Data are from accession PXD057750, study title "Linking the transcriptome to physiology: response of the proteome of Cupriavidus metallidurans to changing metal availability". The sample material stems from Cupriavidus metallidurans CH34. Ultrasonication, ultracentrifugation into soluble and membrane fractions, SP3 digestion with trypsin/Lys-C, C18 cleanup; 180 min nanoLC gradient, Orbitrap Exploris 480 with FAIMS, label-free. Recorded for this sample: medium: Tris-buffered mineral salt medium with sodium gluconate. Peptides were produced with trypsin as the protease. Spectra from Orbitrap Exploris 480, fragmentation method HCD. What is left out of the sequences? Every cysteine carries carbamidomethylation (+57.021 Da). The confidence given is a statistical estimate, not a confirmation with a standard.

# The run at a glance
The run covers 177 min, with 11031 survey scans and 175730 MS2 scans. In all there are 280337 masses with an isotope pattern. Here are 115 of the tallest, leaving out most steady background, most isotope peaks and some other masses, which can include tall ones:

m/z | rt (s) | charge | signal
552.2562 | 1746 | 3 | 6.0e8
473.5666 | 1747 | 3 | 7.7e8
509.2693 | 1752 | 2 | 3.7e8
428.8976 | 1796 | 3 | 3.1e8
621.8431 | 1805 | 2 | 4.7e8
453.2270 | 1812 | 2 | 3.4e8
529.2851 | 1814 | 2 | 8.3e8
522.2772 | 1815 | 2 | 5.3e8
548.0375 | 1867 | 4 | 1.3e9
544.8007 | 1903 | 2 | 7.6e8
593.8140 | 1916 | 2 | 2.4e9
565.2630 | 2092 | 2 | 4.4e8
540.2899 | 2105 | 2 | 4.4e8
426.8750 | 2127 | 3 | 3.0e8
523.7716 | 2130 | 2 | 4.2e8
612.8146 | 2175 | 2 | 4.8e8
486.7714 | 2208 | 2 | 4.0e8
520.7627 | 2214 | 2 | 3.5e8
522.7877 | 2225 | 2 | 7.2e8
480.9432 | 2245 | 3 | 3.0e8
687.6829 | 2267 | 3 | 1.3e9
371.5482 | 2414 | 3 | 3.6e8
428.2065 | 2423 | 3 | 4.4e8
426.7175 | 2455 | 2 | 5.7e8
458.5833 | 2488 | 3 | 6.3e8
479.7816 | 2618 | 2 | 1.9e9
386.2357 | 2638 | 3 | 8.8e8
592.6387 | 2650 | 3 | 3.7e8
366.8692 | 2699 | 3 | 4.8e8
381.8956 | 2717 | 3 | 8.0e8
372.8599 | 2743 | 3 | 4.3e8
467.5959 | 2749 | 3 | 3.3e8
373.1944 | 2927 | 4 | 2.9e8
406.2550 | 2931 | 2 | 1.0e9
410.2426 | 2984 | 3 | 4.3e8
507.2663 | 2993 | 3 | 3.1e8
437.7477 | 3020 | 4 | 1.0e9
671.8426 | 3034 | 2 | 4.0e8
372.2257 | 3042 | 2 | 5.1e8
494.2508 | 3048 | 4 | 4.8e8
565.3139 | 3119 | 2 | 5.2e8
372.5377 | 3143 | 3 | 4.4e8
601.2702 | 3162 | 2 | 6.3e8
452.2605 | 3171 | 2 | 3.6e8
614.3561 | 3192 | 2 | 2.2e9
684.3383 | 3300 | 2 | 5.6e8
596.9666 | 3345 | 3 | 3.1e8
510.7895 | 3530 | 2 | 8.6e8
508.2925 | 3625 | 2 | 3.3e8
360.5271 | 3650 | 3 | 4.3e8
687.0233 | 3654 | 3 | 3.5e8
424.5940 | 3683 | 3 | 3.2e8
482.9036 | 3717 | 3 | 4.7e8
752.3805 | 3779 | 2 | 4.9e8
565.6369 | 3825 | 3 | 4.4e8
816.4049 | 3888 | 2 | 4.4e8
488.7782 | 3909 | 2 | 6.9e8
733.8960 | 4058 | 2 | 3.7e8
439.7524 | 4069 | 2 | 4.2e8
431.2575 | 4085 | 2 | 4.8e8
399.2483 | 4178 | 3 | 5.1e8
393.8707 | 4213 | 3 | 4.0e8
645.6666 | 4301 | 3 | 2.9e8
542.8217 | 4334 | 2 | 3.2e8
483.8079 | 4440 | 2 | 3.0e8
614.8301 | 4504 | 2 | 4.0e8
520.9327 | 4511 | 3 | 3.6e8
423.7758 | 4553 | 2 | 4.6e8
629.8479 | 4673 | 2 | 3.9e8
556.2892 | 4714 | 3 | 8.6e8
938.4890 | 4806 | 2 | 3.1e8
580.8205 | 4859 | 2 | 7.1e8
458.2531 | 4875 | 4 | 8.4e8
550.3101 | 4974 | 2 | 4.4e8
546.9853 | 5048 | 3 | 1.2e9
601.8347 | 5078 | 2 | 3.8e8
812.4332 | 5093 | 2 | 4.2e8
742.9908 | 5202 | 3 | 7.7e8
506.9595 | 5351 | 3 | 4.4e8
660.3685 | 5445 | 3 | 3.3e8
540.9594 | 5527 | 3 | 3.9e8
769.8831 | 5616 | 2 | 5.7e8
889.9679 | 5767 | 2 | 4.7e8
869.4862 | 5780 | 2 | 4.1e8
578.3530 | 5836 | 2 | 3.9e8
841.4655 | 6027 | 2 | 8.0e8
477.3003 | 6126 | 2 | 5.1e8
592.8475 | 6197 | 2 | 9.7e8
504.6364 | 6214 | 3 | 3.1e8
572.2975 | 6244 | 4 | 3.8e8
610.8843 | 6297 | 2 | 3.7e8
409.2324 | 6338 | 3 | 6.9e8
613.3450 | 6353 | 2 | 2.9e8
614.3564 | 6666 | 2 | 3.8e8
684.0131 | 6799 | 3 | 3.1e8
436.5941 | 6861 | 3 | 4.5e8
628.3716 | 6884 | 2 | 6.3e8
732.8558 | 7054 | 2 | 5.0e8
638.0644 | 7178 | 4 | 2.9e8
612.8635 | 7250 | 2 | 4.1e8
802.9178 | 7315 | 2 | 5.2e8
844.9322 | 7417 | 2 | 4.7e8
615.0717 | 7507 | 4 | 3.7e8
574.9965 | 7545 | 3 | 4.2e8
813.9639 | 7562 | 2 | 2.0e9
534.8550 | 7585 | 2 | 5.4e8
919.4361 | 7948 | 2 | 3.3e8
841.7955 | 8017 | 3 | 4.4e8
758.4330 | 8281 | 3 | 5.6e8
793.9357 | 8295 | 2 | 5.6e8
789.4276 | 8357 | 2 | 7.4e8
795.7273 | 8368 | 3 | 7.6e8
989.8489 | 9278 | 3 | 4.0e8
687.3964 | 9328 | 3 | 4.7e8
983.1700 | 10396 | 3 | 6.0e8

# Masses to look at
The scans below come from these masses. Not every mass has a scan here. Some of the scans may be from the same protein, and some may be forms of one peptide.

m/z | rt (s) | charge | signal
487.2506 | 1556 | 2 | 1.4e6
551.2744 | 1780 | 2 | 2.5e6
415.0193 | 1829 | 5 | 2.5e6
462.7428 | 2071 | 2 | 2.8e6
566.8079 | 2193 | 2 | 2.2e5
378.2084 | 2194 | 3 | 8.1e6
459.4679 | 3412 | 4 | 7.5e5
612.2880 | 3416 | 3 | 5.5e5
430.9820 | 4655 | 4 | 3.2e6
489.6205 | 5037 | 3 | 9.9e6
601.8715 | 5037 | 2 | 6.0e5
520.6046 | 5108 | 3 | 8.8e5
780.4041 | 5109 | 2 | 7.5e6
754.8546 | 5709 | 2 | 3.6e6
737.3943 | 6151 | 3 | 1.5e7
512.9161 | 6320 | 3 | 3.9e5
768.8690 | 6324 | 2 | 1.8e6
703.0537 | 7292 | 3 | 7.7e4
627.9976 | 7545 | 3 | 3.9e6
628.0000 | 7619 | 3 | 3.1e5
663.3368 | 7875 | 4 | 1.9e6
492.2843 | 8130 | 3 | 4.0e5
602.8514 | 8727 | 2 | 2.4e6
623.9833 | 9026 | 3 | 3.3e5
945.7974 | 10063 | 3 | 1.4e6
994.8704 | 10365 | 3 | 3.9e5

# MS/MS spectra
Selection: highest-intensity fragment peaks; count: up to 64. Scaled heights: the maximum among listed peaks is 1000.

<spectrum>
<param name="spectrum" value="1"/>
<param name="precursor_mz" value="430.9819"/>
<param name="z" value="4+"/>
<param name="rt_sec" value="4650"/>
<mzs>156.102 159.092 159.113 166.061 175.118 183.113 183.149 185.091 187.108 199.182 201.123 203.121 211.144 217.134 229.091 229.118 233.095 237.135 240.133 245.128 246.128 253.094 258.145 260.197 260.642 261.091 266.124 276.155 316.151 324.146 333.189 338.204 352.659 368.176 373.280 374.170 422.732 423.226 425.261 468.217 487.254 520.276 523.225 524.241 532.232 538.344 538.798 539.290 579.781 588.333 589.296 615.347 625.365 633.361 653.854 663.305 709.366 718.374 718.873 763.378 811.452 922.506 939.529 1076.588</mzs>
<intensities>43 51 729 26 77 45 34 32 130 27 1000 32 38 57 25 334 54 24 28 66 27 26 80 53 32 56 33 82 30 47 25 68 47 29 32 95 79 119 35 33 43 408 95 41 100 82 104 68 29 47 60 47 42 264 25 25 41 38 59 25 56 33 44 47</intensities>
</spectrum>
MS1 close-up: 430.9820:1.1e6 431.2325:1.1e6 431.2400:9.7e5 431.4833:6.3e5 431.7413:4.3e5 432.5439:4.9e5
Ranked matches:
* VSVEMVHQSVHDLLK (99%)
Protein: Enzyme required for production of the extracellular factor (EF) 3-hydroxypalmitic acid methyl ester (3-OH PAME) (phcB, Q1LJ51)
Peak assignments: y2 (260.20) | y3 (373.28) | y5 (625.37) | y8 (939.53) | y9 (1076.59) | y9^2 (538.80) | y10^2 (588.33) | y11^2 (653.85) | y12^2 (718.37) | b2 (187.11) | y8-17 (922.51) | y12-18^2 (709.37) | a2 (159.11) | internal SVE (316.15) | internal MVH (368.18) | y12^2 M+1 (718.87)

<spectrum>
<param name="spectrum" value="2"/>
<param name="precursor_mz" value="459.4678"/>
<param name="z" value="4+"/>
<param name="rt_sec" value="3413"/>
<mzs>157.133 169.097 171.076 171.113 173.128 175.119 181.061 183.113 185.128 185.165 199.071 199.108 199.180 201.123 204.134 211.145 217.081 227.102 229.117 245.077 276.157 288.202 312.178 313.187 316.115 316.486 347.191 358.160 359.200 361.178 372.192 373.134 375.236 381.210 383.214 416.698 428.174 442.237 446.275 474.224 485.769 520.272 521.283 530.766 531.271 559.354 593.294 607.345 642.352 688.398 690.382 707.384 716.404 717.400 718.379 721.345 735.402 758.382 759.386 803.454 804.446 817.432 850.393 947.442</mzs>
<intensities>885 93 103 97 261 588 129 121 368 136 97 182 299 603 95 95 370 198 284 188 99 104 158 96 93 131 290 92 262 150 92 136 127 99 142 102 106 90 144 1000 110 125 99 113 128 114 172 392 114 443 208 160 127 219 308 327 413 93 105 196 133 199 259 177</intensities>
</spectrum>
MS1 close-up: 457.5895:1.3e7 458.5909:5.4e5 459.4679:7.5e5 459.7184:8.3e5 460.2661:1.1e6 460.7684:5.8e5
Ranked matches:
* DEAGMASLLPENSHAHR (99%)
Protein: Enzyme required for production of the extracellular factor (EF) 3-hydroxypalmitic acid methyl ester (3-OH PAME) (phcB, Q1LJ51)
Peak assignments: y1 (175.12) | y2 (312.18) | y3 (383.21) | y4 (520.27) | y6 (721.35) | y6^2 (361.18) | y7 (850.39) | y8 (947.44) | y8^2 (474.22) | y8^3 (316.49) | y9^2 (530.77) | b2 (245.08) | b3 (316.12) | b4 (373.13) | y7-18^2 (416.70) | a2 (217.08) | internal PENS (428.17) | y9^2 M+1 (531.27)

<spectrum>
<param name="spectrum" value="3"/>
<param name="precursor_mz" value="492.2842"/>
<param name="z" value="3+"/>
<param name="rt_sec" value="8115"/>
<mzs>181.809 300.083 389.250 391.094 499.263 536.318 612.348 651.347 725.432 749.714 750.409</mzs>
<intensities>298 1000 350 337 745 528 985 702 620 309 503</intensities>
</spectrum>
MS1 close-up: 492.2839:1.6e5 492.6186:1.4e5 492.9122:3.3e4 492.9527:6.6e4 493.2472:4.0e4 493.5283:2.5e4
Ranked matches:
* NRIDLLVDFLTR (99%)
Protein: Enzyme required for production of the extracellular factor (EF) 3-hydroxypalmitic acid methyl ester (3-OH PAME) (phcB, Q1LJ51)
Peak assignments: y3 (389.25) | y4 (536.32) | y5 (651.35) | y6 (750.41) | b4 (499.26) | b5 (612.35) | b6 (725.43)

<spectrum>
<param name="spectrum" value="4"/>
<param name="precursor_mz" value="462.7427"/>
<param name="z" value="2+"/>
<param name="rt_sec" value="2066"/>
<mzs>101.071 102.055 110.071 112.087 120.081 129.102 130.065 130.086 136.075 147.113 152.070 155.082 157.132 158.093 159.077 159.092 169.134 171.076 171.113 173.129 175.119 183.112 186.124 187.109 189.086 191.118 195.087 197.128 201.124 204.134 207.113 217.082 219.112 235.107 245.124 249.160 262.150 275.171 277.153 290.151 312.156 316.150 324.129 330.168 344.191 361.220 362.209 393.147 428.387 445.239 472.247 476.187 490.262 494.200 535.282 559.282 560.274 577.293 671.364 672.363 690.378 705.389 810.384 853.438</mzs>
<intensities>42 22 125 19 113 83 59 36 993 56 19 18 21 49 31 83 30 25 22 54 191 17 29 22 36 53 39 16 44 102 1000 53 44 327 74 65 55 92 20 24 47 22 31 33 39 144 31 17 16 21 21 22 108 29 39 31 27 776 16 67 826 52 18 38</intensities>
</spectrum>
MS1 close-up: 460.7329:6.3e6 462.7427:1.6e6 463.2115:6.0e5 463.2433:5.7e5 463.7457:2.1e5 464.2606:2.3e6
Ranked matches:
* AYLSEVSR (99%)
Protein: Enzyme required for production of the extracellular factor (EF) 3-hydroxypalmitic acid methyl ester (3-OH PAME) (phcB, Q1LJ51)
Peak assignments: y1 (175.12) | y2 (262.15) | y3 (361.22) | y4 (490.26) | y5 (577.29) | y6 (690.38) | y7 (853.44) | b2 (235.11) | y1-17 (158.09) | y2-17 (245.12) | y3-17 (344.19) | y4-18 (472.25) | y5-18 (559.28) | y6-18 (672.36) | a2 (207.11) | internal LS-28 (173.13) | internal LS-18 (183.11) | internal VS (187.11) | internal SE-28 (189.09) | internal LS (201.12) | internal SE (217.08) | internal YL-28 (249.16) | internal YL (277.15) | internal LSE-18 (312.16) | internal SEV (316.15) | internal LSE (330.17) | imm(E) (102.06) | imm(R-17) (112.09) | imm(Y) (136.08)

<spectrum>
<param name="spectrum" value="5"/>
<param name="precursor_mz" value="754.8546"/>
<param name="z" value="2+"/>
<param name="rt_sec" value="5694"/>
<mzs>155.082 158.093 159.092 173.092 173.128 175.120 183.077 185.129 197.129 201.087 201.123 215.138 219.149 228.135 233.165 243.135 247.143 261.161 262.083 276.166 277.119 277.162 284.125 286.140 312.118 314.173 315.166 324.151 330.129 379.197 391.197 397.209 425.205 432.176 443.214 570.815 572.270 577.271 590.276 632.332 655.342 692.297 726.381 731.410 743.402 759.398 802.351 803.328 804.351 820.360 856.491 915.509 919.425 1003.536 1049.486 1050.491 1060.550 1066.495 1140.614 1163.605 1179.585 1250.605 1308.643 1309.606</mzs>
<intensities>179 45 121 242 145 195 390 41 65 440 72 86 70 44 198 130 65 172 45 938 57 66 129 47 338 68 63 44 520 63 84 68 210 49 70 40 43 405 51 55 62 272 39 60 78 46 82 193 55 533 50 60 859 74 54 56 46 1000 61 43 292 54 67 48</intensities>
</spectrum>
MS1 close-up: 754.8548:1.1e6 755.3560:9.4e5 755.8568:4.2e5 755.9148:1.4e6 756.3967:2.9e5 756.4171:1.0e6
Ranked matches:
* EAELFVQDWDTR (99%)
Protein: Enzyme required for production of the extracellular factor (EF) 3-hydroxypalmitic acid methyl ester (3-OH PAME) (phcB, Q1LJ51)
Peak assignments: y1 (175.12) | y2 (276.17) | y3 (391.20) | y4 (577.27) | y5 (692.30) | y6 (820.36) | y7 (919.43) | y8 (1066.50) | y9 (1179.59) | b2 (201.09) | b3 (330.13) | b4 (443.21) | b5 (590.28) | y1-17 (158.09) | y6-18 (802.35) | y6-17 (803.33) | b2-18 (183.08) | b3-18 (312.12) | b4-18 (425.21) | b5-18 (572.27) | a2 (173.09) | internal EL-28 (215.14) | internal FV-28 (219.15) | internal VQ (228.14) | internal LF-28 (233.17) | internal EL (243.14) | internal FV (247.14) | internal LF (261.16) | internal AEL (314.17) | imm(W) (159.09)

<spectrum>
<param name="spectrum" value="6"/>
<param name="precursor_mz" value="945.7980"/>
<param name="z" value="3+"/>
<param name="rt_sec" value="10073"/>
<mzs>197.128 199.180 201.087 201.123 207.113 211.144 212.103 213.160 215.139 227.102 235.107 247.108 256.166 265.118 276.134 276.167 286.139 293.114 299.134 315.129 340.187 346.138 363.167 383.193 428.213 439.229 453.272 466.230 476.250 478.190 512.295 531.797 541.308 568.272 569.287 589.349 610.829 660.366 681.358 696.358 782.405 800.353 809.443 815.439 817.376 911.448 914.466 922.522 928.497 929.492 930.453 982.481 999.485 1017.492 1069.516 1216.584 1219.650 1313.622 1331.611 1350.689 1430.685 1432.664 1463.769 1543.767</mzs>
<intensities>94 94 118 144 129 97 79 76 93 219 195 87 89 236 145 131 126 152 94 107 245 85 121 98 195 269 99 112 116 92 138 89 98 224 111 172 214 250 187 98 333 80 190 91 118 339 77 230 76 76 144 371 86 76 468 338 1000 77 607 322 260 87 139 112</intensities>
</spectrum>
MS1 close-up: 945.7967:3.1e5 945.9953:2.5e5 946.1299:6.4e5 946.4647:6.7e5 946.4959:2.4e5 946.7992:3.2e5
Ranked matches:
* EYANPELLSFQLVDFSAETLEYTR (99%)
Protein: Enzyme required for production of the extracellular factor (EF) 3-hydroxypalmitic acid methyl ester (3-OH PAME) (phcB, Q1LJ51)
Peak assignments: y2 (276.17) | y3 (439.23) | y4 (568.27) | y5 (681.36) | y6 (782.41) | y7 (911.45) | y8 (982.48) | y9 (1069.52) | y10 (1216.58) | y11 (1331.61) | y12 (1430.69) | y13 (1543.77) | b2 (293.11) | b4 (478.19) | b7 (817.38) | b8 (930.45) | b9 (1017.49) | y6-17^2 (383.19) | b3-18 (346.14) | b7-17 (800.35) | b9-18 (999.49) | a2 (265.12) | internal TL-18 (197.13) | internal AE (201.09) | internal LS (201.12) | internal YA-28 (207.11) | internal NP (212.10) | internal LV (213.16) | internal TL (215.14) | internal PE (227.10) | internal YA (235.11) | internal FQ (276.13) | internal PEL (340.19) | internal SFQ (363.17) | internal PELL (453.27) | internal LSFQ (476.25)

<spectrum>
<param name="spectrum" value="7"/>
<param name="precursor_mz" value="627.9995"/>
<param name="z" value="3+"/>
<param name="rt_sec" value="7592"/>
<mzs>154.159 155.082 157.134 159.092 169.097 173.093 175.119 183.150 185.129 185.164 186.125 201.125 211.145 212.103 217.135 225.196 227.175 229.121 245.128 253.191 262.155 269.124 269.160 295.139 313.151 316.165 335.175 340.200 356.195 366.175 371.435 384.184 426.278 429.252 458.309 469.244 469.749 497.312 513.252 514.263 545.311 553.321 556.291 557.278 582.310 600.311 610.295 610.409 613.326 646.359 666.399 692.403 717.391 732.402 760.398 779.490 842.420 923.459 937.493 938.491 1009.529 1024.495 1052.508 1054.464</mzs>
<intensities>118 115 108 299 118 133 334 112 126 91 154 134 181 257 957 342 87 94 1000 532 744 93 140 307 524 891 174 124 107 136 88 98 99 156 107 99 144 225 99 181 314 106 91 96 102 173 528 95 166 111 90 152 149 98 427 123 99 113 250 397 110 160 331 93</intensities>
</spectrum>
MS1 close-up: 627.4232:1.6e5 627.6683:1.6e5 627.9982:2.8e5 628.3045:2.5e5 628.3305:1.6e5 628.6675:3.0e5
Ranked matches:
* LREDVFYELATPLMGK (99%)
Protein: Enzyme required for production of the extracellular factor (EF) 3-hydroxypalmitic acid methyl ester (3-OH PAME) (phcB, Q1LJ51)
Peak assignments: y3 (335.18) | y5 (545.31) | y6 (646.36) | y7 (717.39) | b4 (514.26) | b5 (613.33) | b6 (760.40) | b7 (923.46) | b8 (1052.51) | y2-18 (186.13) | b10-17^2 (610.30) | a6 (732.40)

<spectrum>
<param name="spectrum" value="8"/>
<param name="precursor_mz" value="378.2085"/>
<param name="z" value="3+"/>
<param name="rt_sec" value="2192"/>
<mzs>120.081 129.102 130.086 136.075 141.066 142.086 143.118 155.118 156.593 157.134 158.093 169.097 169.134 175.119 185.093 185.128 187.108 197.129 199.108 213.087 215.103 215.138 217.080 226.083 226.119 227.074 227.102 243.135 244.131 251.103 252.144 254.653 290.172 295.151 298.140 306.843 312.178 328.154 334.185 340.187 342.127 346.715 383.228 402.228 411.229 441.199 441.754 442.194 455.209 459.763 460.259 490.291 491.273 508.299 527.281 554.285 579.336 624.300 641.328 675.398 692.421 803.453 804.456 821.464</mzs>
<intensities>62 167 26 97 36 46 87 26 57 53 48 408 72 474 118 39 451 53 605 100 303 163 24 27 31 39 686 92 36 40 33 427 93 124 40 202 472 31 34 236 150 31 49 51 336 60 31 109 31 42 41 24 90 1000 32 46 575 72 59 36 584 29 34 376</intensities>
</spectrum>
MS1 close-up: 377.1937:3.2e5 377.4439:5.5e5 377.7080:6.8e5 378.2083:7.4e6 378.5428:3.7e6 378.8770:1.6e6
Ranked matches:
* VDPELAPVHR (99%)
Protein: Enzyme required for production of the extracellular factor (EF) 3-hydroxypalmitic acid methyl ester (3-OH PAME) (phcB, Q1LJ51)
Peak assignments: y1 (175.12) | y2 (312.18) | y2^2 (156.59) | y4 (508.30) | y4^2 (254.65) | y5 (579.34) | y5^2 (290.17) | y6 (692.42) | y6^2 (346.72) | y7 (821.46) | y8^2 (459.76) | y8^3 (306.84) | b2 (215.10) | b4 (441.20) | b5 (554.29) | y1-17 (158.09) | y2-17 (295.15) | y4-18 (490.29) | y4-17 (491.27) | y6-17 (675.40) | y7-18 (803.45) | y7-18^2 (402.23) | a2 (187.11) | internal LA-28 (157.13) | internal AP (169.10) | internal PV-28 (169.13) | internal DP-28 (185.09) | internal LA (185.13) | internal PV (197.13) | internal PE-28 (199.11) | internal DP (213.09) | internal EL-28 (215.14) | internal PE (227.10) | internal EL (243.14) | internal PVH (334.19) | internal PEL (340.19) | internal DPE (342.13)

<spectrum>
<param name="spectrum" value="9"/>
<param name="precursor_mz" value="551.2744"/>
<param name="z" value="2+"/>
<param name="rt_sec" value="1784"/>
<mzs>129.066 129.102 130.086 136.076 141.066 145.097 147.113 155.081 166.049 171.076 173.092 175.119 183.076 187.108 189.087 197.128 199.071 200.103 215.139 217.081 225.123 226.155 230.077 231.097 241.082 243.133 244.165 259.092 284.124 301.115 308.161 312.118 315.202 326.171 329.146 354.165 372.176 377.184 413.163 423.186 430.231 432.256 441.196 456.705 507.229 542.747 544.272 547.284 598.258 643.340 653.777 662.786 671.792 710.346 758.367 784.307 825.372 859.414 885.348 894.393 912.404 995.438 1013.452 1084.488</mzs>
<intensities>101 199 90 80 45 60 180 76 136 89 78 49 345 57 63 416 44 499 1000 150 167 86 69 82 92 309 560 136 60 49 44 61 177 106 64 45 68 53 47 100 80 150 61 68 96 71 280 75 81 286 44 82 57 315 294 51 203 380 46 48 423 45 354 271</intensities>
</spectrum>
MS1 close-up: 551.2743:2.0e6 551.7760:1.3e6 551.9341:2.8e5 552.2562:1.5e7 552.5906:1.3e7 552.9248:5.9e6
Ranked matches:
* ELTDVNDAPK (99%)
Protein: Enzyme required for production of the extracellular factor (EF) 3-hydroxypalmitic acid methyl ester (3-OH PAME) (phcB, Q1LJ51)
Peak assignments: y1 (147.11) | y2 (244.17) | y3 (315.20) | y4 (430.23) | y5 (544.27) | y6 (643.34) | y7 (758.37) | y8 (859.41) | b2 (243.13) | y1-18 (129.10) | y1-17 (130.09) | y2-18 (226.16) | b2-18 (225.12) | b3-18 (326.17) | b4-18 (441.20) | a2 (215.14) | internal DAP (284.12) | internal NDA (301.12) | internal DVN (329.15)

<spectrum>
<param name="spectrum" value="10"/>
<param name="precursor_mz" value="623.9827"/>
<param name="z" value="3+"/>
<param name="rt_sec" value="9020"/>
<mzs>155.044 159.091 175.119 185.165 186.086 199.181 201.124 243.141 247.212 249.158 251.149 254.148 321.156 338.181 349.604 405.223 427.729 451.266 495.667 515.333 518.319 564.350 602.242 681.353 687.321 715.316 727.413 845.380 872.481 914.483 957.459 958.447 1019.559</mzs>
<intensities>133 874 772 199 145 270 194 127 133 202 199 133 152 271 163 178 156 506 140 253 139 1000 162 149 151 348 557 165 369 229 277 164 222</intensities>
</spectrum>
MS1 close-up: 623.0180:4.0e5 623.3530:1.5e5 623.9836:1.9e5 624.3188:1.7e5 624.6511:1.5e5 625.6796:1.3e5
Ranked matches:
* FGMEHLLEWYLIYR (99%)
Protein: Enzyme required for production of the extracellular factor (EF) 3-hydroxypalmitic acid methyl ester (3-OH PAME) (phcB, Q1LJ51)
Peak assignments: y1 (175.12) | y2 (338.18) | y3 (451.27) | y4 (564.35) | y5 (727.41) | b5 (602.24) | b6 (715.32) | b8 (957.46) | y2-17 (321.16) | internal HL (251.15) | imm(W) (159.09)

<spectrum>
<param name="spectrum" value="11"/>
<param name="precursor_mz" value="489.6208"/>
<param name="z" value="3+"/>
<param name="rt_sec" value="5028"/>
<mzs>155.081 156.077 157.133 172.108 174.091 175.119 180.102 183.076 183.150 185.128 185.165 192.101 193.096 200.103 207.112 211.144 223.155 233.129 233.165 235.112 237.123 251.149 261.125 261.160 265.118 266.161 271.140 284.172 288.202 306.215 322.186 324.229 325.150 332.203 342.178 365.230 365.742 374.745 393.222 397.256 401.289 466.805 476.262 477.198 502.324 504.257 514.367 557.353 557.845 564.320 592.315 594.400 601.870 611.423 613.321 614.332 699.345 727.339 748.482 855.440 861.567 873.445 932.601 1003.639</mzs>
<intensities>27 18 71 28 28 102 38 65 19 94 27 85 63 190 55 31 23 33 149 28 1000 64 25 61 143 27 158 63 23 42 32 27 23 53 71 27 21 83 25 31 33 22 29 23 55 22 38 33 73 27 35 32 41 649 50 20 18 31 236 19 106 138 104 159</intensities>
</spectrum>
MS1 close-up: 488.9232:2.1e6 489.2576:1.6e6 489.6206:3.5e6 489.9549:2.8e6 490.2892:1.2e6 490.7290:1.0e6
Ranked matches:
* TYAQAALHPLLLR (99%)
Protein: Enzyme required for production of the extracellular factor (EF) 3-hydroxypalmitic acid methyl ester (3-OH PAME) (phcB, Q1LJ51)
Peak assignments: y1 (175.12) | y2 (288.20) | y3 (401.29) | y4 (514.37) | y5 (611.42) | y5^2 (306.22) | y6 (748.48) | y6^2 (374.75) | y7 (861.57) | y8 (932.60) | y8^2 (466.81) | y9 (1003.64) | y9^2 (502.32) | y11^2 (601.87) | b2 (265.12) | y5-17 (594.40) | a2 (237.12) | internal AL-28 (157.13) | internal AQ-28 (172.11) | internal PL-28 (183.15) | internal AL (185.13) | internal AQ (200.10) | internal PL (211.14) | internal LH-28 (223.16) | internal LH (251.15) | internal AQA (271.14) | internal ALH (322.19) | internal PLL (324.23) | internal AQAA (342.18) | internal AALH (393.22)

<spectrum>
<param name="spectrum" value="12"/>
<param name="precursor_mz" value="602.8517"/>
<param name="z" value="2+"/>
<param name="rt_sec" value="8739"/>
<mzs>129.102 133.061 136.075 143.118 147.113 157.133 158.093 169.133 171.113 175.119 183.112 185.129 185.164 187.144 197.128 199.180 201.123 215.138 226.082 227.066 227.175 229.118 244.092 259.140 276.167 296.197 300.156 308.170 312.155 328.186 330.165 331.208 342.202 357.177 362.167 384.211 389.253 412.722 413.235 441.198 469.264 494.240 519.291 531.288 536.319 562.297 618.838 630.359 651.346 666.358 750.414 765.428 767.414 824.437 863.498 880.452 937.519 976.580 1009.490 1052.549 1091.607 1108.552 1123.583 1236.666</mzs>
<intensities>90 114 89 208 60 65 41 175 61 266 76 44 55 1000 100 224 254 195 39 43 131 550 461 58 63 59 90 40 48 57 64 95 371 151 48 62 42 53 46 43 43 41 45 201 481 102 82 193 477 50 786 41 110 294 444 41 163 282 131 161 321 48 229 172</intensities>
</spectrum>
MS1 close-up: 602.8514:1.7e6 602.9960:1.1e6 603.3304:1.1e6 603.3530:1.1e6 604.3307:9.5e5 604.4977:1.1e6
Against scan 3, this peptide measures about 270.14 Da lighter. Recurring here: scan 3's y3, y4, y5 and y6. Shifted by that mass: scan 3's b4 to 229.12 (b2 here), b5 to 342.20 (b3 here).
Ranked matches:
* IDLLVDFLTR (99%)
Protein: Enzyme required for production of the extracellular factor (EF) 3-hydroxypalmitic acid methyl ester (3-OH PAME) (phcB, Q1LJ51)
Peak assignments: y1 (175.12) | y2 (276.17) | y3 (389.25) | y4 (536.32) | y5 (651.35) | y6 (750.41) | y7 (863.50) | y8 (976.58) | y9 (1091.61) | b2 (229.12) | b3 (342.20) | y1-17 (158.09) | y2-17 (259.14) | y4-17 (519.29) | a2 (201.12) | internal LL-28 (199.18) | internal LL (227.18) | internal LVD (328.19)
Likely co-fragmented peptide: TLDQILADLGHVAEGVR [z=3] - b2 (215.14) | b3 (330.17) | y3 (331.21) | y5 (531.29) | y6 (630.36) | y7 (767.41) | y8 (824.44) | y9 (937.52) | y10 (1052.55) | y11 (1123.58) | y12 (1236.67)

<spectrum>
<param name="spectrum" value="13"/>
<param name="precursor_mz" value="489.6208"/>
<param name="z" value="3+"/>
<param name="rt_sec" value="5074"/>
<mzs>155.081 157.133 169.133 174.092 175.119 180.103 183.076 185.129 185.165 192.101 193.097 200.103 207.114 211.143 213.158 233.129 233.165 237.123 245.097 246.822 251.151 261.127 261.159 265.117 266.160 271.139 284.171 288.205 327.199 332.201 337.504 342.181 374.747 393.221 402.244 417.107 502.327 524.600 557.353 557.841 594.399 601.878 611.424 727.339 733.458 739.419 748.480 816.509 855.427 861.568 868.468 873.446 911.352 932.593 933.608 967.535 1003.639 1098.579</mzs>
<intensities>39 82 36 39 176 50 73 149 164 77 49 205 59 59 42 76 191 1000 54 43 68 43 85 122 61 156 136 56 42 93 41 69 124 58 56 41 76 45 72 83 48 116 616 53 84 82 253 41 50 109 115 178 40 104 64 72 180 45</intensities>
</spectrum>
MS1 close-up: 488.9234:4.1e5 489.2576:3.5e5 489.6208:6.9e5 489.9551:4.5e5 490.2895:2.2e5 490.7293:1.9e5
The same precursor as scan 11. Recurring here: that scan's y5, y6, y6^2, y7, y8, y9, y9^2 and y11^2.
Ranked matches:
* TYAQAALHPLLLR (99%)
Protein: Enzyme required for production of the extracellular factor (EF) 3-hydroxypalmitic acid methyl ester (3-OH PAME) (phcB, Q1LJ51)
Peak assignments: y1 (175.12) | y2 (288.21) | y5 (611.42) | y6 (748.48) | y6^2 (374.75) | y7 (861.57) | y8 (932.59) | y9 (1003.64) | y9^2 (502.33) | y11^2 (601.88) | b2 (265.12) | y5-17 (594.40) | y10-17^2 (557.84) | a2 (237.12) | internal AL-28 (157.13) | internal AL (185.13) | internal AQ (200.10) | internal PL (211.14) | internal LH (251.15) | internal AQA (271.14)

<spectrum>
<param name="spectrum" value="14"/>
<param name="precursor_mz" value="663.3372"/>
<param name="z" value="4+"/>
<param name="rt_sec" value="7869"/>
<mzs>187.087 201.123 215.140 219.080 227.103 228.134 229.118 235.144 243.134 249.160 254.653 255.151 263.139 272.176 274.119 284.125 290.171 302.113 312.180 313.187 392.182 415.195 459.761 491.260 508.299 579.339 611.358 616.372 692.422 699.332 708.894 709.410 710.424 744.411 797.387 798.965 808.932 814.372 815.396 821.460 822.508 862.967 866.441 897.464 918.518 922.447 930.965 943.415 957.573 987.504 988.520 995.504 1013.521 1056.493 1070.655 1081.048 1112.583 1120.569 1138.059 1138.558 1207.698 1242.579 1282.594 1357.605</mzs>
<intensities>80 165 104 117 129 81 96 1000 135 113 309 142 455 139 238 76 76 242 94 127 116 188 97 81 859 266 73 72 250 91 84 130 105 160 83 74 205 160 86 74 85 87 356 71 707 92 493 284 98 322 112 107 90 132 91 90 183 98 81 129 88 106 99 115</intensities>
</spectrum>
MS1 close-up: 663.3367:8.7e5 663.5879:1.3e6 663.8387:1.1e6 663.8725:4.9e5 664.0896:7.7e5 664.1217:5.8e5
Relative to scan 8, the neutral mass is about 1517.72 Da heavier. Shared peaks include scan 8's y2, y4, y4^2, y5, y5^2, y6, y7 and y8^2.
Ranked matches:
* VYLDWLEDEAQRVDPELAPVHR (99%)
Protein: Enzyme required for production of the extracellular factor (EF) 3-hydroxypalmitic acid methyl ester (3-OH PAME) (phcB, Q1LJ51)
Peak assignments: y2 (312.18) | y4 (508.30) | y4^2 (254.65) | y5 (579.34) | y5^2 (290.17) | y6 (692.42) | y7 (821.46) | y8 (918.52) | y8^2 (459.76) | y12^2 (708.89) | y13^2 (744.41) | y14^2 (808.93) | y15^2 (866.44) | y16^2 (930.97) | y17^2 (987.50) | y19^2 (1138.06) | b2 (263.14) | y16-17^2 (922.45) | a2 (235.14) | internal LD-28 (201.12) | internal LE-28 (215.14) | internal PE (227.10) | internal LD (229.12) | internal LE (243.13) | internal DW-28 (274.12) | internal DW (302.11) | internal YLD (392.18) | y19^2 M+1 (1138.56)

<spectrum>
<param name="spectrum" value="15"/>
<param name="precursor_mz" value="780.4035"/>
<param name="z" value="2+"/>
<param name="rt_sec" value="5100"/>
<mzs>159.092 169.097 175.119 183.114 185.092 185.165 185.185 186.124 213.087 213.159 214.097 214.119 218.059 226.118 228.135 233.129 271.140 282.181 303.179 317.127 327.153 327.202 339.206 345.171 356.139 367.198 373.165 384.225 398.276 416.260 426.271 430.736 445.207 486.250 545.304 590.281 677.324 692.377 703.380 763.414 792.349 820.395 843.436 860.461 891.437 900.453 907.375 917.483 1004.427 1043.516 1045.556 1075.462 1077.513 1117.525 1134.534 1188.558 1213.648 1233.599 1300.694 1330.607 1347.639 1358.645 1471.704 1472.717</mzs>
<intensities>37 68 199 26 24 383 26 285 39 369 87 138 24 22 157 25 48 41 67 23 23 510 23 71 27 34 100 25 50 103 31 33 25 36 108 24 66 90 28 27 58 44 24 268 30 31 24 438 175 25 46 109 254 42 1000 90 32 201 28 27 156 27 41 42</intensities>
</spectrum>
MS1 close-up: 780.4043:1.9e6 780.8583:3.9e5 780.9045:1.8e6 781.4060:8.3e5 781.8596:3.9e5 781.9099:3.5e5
Ranked matches:
* VLNVGCGPAFEIQR (99%)
Protein: Enzyme required for production of the extracellular factor (EF) 3-hydroxypalmitic acid methyl ester (3-OH PAME) (phcB, Q1LJ51)
Peak assignments: y1 (175.12) | y2 (303.18) | y3 (416.26) | y4 (545.30) | y5 (692.38) | y6 (763.41) | y7 (860.46) | y7^2 (430.74) | y8 (917.48) | y9 (1077.51) | y10 (1134.53) | y11 (1233.60) | y12 (1347.64) | b2 (213.16) | b3 (327.20) | b4 (426.27) | y7-17 (843.44) | y8-17 (900.45) | y12-17 (1330.61) | a2 (185.17) | a4 (398.28) | internal PA (169.10) | internal NV-28 (186.12) | internal NV (214.12) | internal GC (218.06) | internal GPA (226.12) | internal LN (228.14) | internal NVG (271.14) | internal VGC (317.13) | internal LNVG (384.23) | internal PAFE (445.21)
Likely co-fragmented peptide: WWIAPDDSAASADR [z=2] - b2 (373.17) | b3 (486.25) | y7 (677.32) | y8 (792.35) | y9 (907.38) | y10 (1004.43) | y11 (1075.46)

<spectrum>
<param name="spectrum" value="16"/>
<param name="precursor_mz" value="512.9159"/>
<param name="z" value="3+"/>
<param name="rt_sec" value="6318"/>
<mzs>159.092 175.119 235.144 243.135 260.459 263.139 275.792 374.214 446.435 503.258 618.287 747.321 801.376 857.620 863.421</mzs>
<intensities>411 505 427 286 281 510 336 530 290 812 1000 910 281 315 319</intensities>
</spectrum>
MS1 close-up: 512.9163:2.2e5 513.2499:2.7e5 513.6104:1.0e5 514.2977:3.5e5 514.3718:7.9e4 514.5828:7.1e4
Ranked matches:
* VYLDWLEDEAQR (99%)
Protein: Enzyme required for production of the extracellular factor (EF) 3-hydroxypalmitic acid methyl ester (3-OH PAME) (phcB, Q1LJ51)
Peak assignments: y1 (175.12) | y3 (374.21) | y4 (503.26) | y5 (618.29) | y6 (747.32) | b2 (263.14) | a2 (235.14) | internal LE (243.14) | imm(W) (159.09)

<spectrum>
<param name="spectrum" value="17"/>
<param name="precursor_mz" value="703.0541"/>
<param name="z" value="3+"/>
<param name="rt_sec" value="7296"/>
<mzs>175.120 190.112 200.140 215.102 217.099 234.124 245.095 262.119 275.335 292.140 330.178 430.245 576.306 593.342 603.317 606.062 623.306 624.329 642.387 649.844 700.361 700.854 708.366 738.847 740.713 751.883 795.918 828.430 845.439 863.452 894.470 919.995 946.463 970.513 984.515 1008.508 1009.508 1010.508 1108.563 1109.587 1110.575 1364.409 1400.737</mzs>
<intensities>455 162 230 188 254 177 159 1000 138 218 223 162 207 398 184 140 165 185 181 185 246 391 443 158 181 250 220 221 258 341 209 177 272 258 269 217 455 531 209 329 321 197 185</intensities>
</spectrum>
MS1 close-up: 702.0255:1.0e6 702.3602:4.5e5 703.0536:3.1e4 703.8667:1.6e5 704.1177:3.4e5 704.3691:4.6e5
Ranked matches: no reliable match

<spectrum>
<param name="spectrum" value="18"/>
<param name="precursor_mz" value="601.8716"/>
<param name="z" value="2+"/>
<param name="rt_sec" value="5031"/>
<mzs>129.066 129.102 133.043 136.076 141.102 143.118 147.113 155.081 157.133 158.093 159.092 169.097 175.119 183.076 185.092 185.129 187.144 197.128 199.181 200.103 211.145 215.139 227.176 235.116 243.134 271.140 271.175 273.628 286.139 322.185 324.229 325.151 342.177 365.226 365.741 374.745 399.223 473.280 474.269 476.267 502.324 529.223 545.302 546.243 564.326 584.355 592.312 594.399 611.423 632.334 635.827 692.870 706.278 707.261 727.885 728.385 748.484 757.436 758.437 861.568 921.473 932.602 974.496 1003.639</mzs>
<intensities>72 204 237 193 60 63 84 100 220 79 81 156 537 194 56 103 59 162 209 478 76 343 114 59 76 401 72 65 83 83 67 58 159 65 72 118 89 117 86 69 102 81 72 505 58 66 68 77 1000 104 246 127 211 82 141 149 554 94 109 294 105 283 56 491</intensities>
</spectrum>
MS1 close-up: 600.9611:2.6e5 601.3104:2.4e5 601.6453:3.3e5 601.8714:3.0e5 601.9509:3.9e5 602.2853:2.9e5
Relative to scan 11, this peptide measures about 264.11 Da lighter. The two peak together, so the shorter may have broken off the longer in the ion source. The peaks in common include that scan's y1, y5, y6, y6^2, y7, y8, y9 and y9^2.
Ranked matches:
* AQAALHPLLLR (99%)
Protein: Enzyme required for production of the extracellular factor (EF) 3-hydroxypalmitic acid methyl ester (3-OH PAME) (phcB, Q1LJ51)
Peak assignments: y1 (175.12) | y5 (611.42) | y6 (748.48) | y6^2 (374.75) | y7 (861.57) | y8 (932.60) | y9 (1003.64) | y9^2 (502.32) | b2 (200.10) | b3 (271.14) | b4 (342.18) | y1-17 (158.09) | y2-17 (271.18) | y5-17 (594.40) | b2-17 (183.08) | b4-17 (325.15) | internal AL-28 (157.13) | internal AL (185.13) | internal LL-28 (199.18) | internal PL (211.15) | internal LL (227.18) | internal ALH (322.19) | internal PLL (324.23)

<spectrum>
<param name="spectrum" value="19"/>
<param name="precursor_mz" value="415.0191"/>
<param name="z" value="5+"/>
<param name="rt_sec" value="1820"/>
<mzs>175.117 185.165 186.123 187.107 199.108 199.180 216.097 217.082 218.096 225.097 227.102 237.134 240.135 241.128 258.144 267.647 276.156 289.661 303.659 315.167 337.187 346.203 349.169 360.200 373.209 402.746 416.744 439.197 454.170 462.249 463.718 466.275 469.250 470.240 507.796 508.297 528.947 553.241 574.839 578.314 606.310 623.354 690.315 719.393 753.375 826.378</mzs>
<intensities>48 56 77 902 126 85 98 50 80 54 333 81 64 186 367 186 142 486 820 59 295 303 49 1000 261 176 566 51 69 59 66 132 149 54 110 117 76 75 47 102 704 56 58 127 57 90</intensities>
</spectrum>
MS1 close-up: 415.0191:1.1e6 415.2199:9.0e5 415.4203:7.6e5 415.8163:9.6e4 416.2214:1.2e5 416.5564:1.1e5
Ranked matches:
* TRPGGHLLVTNVHSDNPEK (99%)
Protein: Enzyme required for production of the extracellular factor (EF) 3-hydroxypalmitic acid methyl ester (3-OH PAME) (phcB, Q1LJ51)
Peak assignments: y2 (276.16) | y3 (373.21) | y3^2 (187.11) | y7 (826.38) | b5 (469.25) | b6 (606.31) | b6^2 (303.66) | b7 (719.39) | b7^2 (360.20) | b8^2 (416.74) | b9^2 (466.28) | b12^2 (623.35) | b15^3 (528.95) | y2-18 (258.14) | b2-17 (241.13) | b10-18^2 (507.80) | a6 (578.31) | internal PE-28 (199.11) | internal TN (216.10) | internal HS (225.10) | internal PE (227.10) | internal VH (237.13) | internal VTN (315.17) | internal HSDN (454.17) | internal PGGHL (462.25) | b10-18^2 M+1 (508.30)

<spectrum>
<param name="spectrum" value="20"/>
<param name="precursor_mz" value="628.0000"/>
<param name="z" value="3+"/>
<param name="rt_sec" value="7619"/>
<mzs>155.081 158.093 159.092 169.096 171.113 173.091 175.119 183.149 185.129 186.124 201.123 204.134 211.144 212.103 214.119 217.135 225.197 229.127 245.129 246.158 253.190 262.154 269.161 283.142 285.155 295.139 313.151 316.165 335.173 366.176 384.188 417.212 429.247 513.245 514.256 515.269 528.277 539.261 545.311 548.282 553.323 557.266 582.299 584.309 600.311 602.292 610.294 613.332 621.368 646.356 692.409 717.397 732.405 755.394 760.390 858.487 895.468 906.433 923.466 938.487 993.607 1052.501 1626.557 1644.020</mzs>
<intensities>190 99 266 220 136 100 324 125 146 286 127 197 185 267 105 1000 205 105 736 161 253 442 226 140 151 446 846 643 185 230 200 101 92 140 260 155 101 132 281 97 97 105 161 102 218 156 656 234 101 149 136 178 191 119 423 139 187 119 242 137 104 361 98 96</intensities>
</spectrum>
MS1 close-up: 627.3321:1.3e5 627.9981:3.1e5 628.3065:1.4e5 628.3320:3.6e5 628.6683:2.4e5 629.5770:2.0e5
Same precursor as scan 7 and at about the same time. The peaks in common include scan 7's b5, b6, b7, b8, y3, y5, y6 and y7.
Ranked matches:
* LREDVFYELATPLMGK (99%)
Protein: Enzyme required for production of the extracellular factor (EF) 3-hydroxypalmitic acid methyl ester (3-OH PAME) (phcB, Q1LJ51)
Peak assignments: y2 (204.13) | y3 (335.17) | y5 (545.31) | y6 (646.36) | y7 (717.40) | b4 (514.26) | b5 (613.33) | b6 (760.39) | b7 (923.47) | b8 (1052.50) | y2-18 (186.12) | y5-17 (528.28) | b7-17 (906.43) | b10-17^2 (610.29) | a6 (732.41) | a7 (895.47)

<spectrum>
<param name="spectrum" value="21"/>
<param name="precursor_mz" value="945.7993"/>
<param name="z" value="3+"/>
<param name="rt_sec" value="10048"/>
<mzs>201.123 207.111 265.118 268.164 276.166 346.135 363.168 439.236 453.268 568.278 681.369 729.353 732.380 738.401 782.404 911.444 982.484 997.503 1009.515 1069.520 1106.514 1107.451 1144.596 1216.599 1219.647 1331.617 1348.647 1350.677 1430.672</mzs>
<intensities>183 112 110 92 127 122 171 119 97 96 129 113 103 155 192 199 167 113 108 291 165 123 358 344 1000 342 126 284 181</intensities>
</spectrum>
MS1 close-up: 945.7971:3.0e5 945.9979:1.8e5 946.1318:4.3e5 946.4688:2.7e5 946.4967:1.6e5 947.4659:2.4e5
The same precursor as scan 6 and at about the same time. Shared peaks include that scan's y5, y6, y7, y8, y9, y10, y11 and y12.
Ranked matches:
* EYANPELLSFQLVDFSAETLEYTR (90%)
Protein: Enzyme required for production of the extracellular factor (EF) 3-hydroxypalmitic acid methyl ester (3-OH PAME) (phcB, Q1LJ51)
Peak assignments: y2 (276.17) | y3 (439.24) | y4 (568.28) | y5 (681.37) | y6 (782.40) | y7 (911.44) | y8 (982.48) | y9 (1069.52) | y10 (1216.60) | y11 (1331.62) | y12 (1430.67) | b3-18 (346.14) | a2 (265.12) | internal LS (201.12) | internal SFQ (363.17)

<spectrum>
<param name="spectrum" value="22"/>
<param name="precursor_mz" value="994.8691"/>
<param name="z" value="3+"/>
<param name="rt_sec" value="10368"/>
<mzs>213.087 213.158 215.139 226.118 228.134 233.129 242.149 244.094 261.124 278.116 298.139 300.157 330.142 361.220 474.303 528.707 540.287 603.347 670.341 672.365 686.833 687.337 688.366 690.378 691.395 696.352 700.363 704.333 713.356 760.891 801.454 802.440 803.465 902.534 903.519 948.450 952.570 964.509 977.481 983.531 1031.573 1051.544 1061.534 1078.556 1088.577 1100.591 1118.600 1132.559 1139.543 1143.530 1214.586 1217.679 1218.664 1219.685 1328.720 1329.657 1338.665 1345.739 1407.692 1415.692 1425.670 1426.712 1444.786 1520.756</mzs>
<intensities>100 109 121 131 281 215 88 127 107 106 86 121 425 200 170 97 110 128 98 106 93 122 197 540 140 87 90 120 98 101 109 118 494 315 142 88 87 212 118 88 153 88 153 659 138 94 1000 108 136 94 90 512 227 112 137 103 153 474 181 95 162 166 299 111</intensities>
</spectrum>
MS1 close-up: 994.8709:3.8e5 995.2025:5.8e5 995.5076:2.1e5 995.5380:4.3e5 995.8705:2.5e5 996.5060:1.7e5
Ranked matches:
* KSLVMEIYNPYSIVQVSEVLSELSVR (99%)
Protein: Enzyme required for production of the extracellular factor (EF) 3-hydroxypalmitic acid methyl ester (3-OH PAME) (phcB, Q1LJ51)
Peak assignments: y3 (361.22) | y4 (474.30) | y5 (603.35) | y6 (690.38) | y7 (803.47) | y8 (902.53) | y9 (1031.57) | y10 (1118.60) | y11 (1217.68) | y12 (1345.74) | y13 (1444.79) | b6 (688.37) | b7 (801.45) | b8 (964.51) | b9 (1078.56) | b11 (1338.67) | b12^2 (713.36) | y6-18 (672.37) | y10-18 (1100.59) | y12-17 (1328.72) | b9-17 (1061.53) | b12-18 (1407.69) | b13-18 (1520.76) | b13-18^2 (760.89) | internal LV (213.16) | internal VQ (228.13) | internal PY-28 (233.13) | internal PY (261.12) | internal YN (278.12)

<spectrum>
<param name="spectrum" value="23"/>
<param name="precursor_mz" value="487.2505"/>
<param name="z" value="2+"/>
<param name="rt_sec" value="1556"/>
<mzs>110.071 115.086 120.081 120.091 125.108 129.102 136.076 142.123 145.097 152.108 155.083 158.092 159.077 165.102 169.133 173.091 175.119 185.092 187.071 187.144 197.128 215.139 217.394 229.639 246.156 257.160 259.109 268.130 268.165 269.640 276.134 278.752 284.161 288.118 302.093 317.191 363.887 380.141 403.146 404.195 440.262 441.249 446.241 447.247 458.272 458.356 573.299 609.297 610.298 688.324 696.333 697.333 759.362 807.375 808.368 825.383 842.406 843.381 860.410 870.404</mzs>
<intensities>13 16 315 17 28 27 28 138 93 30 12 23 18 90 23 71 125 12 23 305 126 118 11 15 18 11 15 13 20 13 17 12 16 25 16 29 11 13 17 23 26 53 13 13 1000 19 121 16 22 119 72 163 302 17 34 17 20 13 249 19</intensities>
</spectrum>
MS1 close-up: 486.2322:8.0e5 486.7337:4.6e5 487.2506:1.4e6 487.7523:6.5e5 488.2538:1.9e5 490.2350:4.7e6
Ranked matches:
* ITADDPSVR (99%)
Protein: Enzyme required for production of the extracellular factor (EF) 3-hydroxypalmitic acid methyl ester (3-OH PAME) (phcB, Q1LJ51)
Peak assignments: y1 (175.12) | y4 (458.27) | y4^2 (229.64) | y5 (573.30) | y6 (688.32) | y7 (759.36) | y8 (860.41) | b2 (215.14) | y1-17 (158.09) | y2-17 (257.16) | y4-18 (440.26) | y4-17 (441.25) | y8-18 (842.41) | y8-17 (843.38) | b2-18 (197.13) | b3-18 (268.17) | a2 (187.14) | internal TA-28 (145.10) | internal TA-18 (155.08) | internal AD-28 (159.08) | internal TA (173.09) | internal PS (185.09) | internal AD (187.07) | internal PSV (284.16) | internal TAD (288.12) | internal TADD (403.15)

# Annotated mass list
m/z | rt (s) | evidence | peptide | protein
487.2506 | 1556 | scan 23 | ITADDPSVR | phcB
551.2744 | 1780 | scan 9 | ELTDVNDAPK | phcB
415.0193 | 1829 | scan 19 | TRPGGHLLVTNVHSDNPEK | phcB
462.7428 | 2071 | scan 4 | AYLSEVSR | phcB
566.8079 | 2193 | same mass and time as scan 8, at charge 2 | VDPELAPVHR | phcB
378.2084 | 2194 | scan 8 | VDPELAPVHR | phcB
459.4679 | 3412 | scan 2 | DEAGMASLLPENSHAHR | phcB
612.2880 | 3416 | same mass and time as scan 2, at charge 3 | DEAGMASLLPENSHAHR | phcB
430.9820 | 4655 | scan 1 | VSVEMVHQSVHDLLK | phcB
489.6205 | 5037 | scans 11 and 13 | TYAQAALHPLLLR | phcB
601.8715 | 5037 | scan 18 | AQAALHPLLLR | phcB
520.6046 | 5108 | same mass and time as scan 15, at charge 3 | VLNVGCGPAFEIQR | phcB
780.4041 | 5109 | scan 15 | VLNVGCGPAFEIQR | phcB
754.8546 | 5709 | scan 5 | EAELFVQDWDTR | phcB
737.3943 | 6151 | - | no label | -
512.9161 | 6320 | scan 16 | VYLDWLEDEAQR | phcB
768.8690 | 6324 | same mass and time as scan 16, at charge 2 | VYLDWLEDEAQR | phcB
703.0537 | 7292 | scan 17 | no label | -
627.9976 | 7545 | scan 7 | LREDVFYELATPLMGK | phcB
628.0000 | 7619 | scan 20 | LREDVFYELATPLMGK | phcB
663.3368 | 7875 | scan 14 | VYLDWLEDEAQRVDPELAPVHR | phcB
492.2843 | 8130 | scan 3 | NRIDLLVDFLTR | phcB
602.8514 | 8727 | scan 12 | IDLLVDFLTR | phcB
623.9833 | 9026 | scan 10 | FGMEHLLEWYLIYR | phcB
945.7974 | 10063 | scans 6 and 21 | EYANPELLSFQLVDFSAETLEYTR | phcB
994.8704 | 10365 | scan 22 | KSLVMEIYNPYSIVQVSEVLSELSVR | phcB

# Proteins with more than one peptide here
- Scans 1, 2, 3, 4, 5, 6, 7, 8, 9, 10, 11, 12, 13, 14, 15, 16, 18, 19, 20, 21, 22 and 23: 19 peptides of Enzyme required for production of the extracellular factor (EF) 3-hydroxypalmitic acid methyl ester (3-OH PAME) (phcB, Q1LJ51). These scans cover residues 57-82, 117-126, 131-142, 158-165, 183-198, 201-235, 289-300, 314-327, 331-354, 368-382, 385-393 and 423-472 of its 489 residues.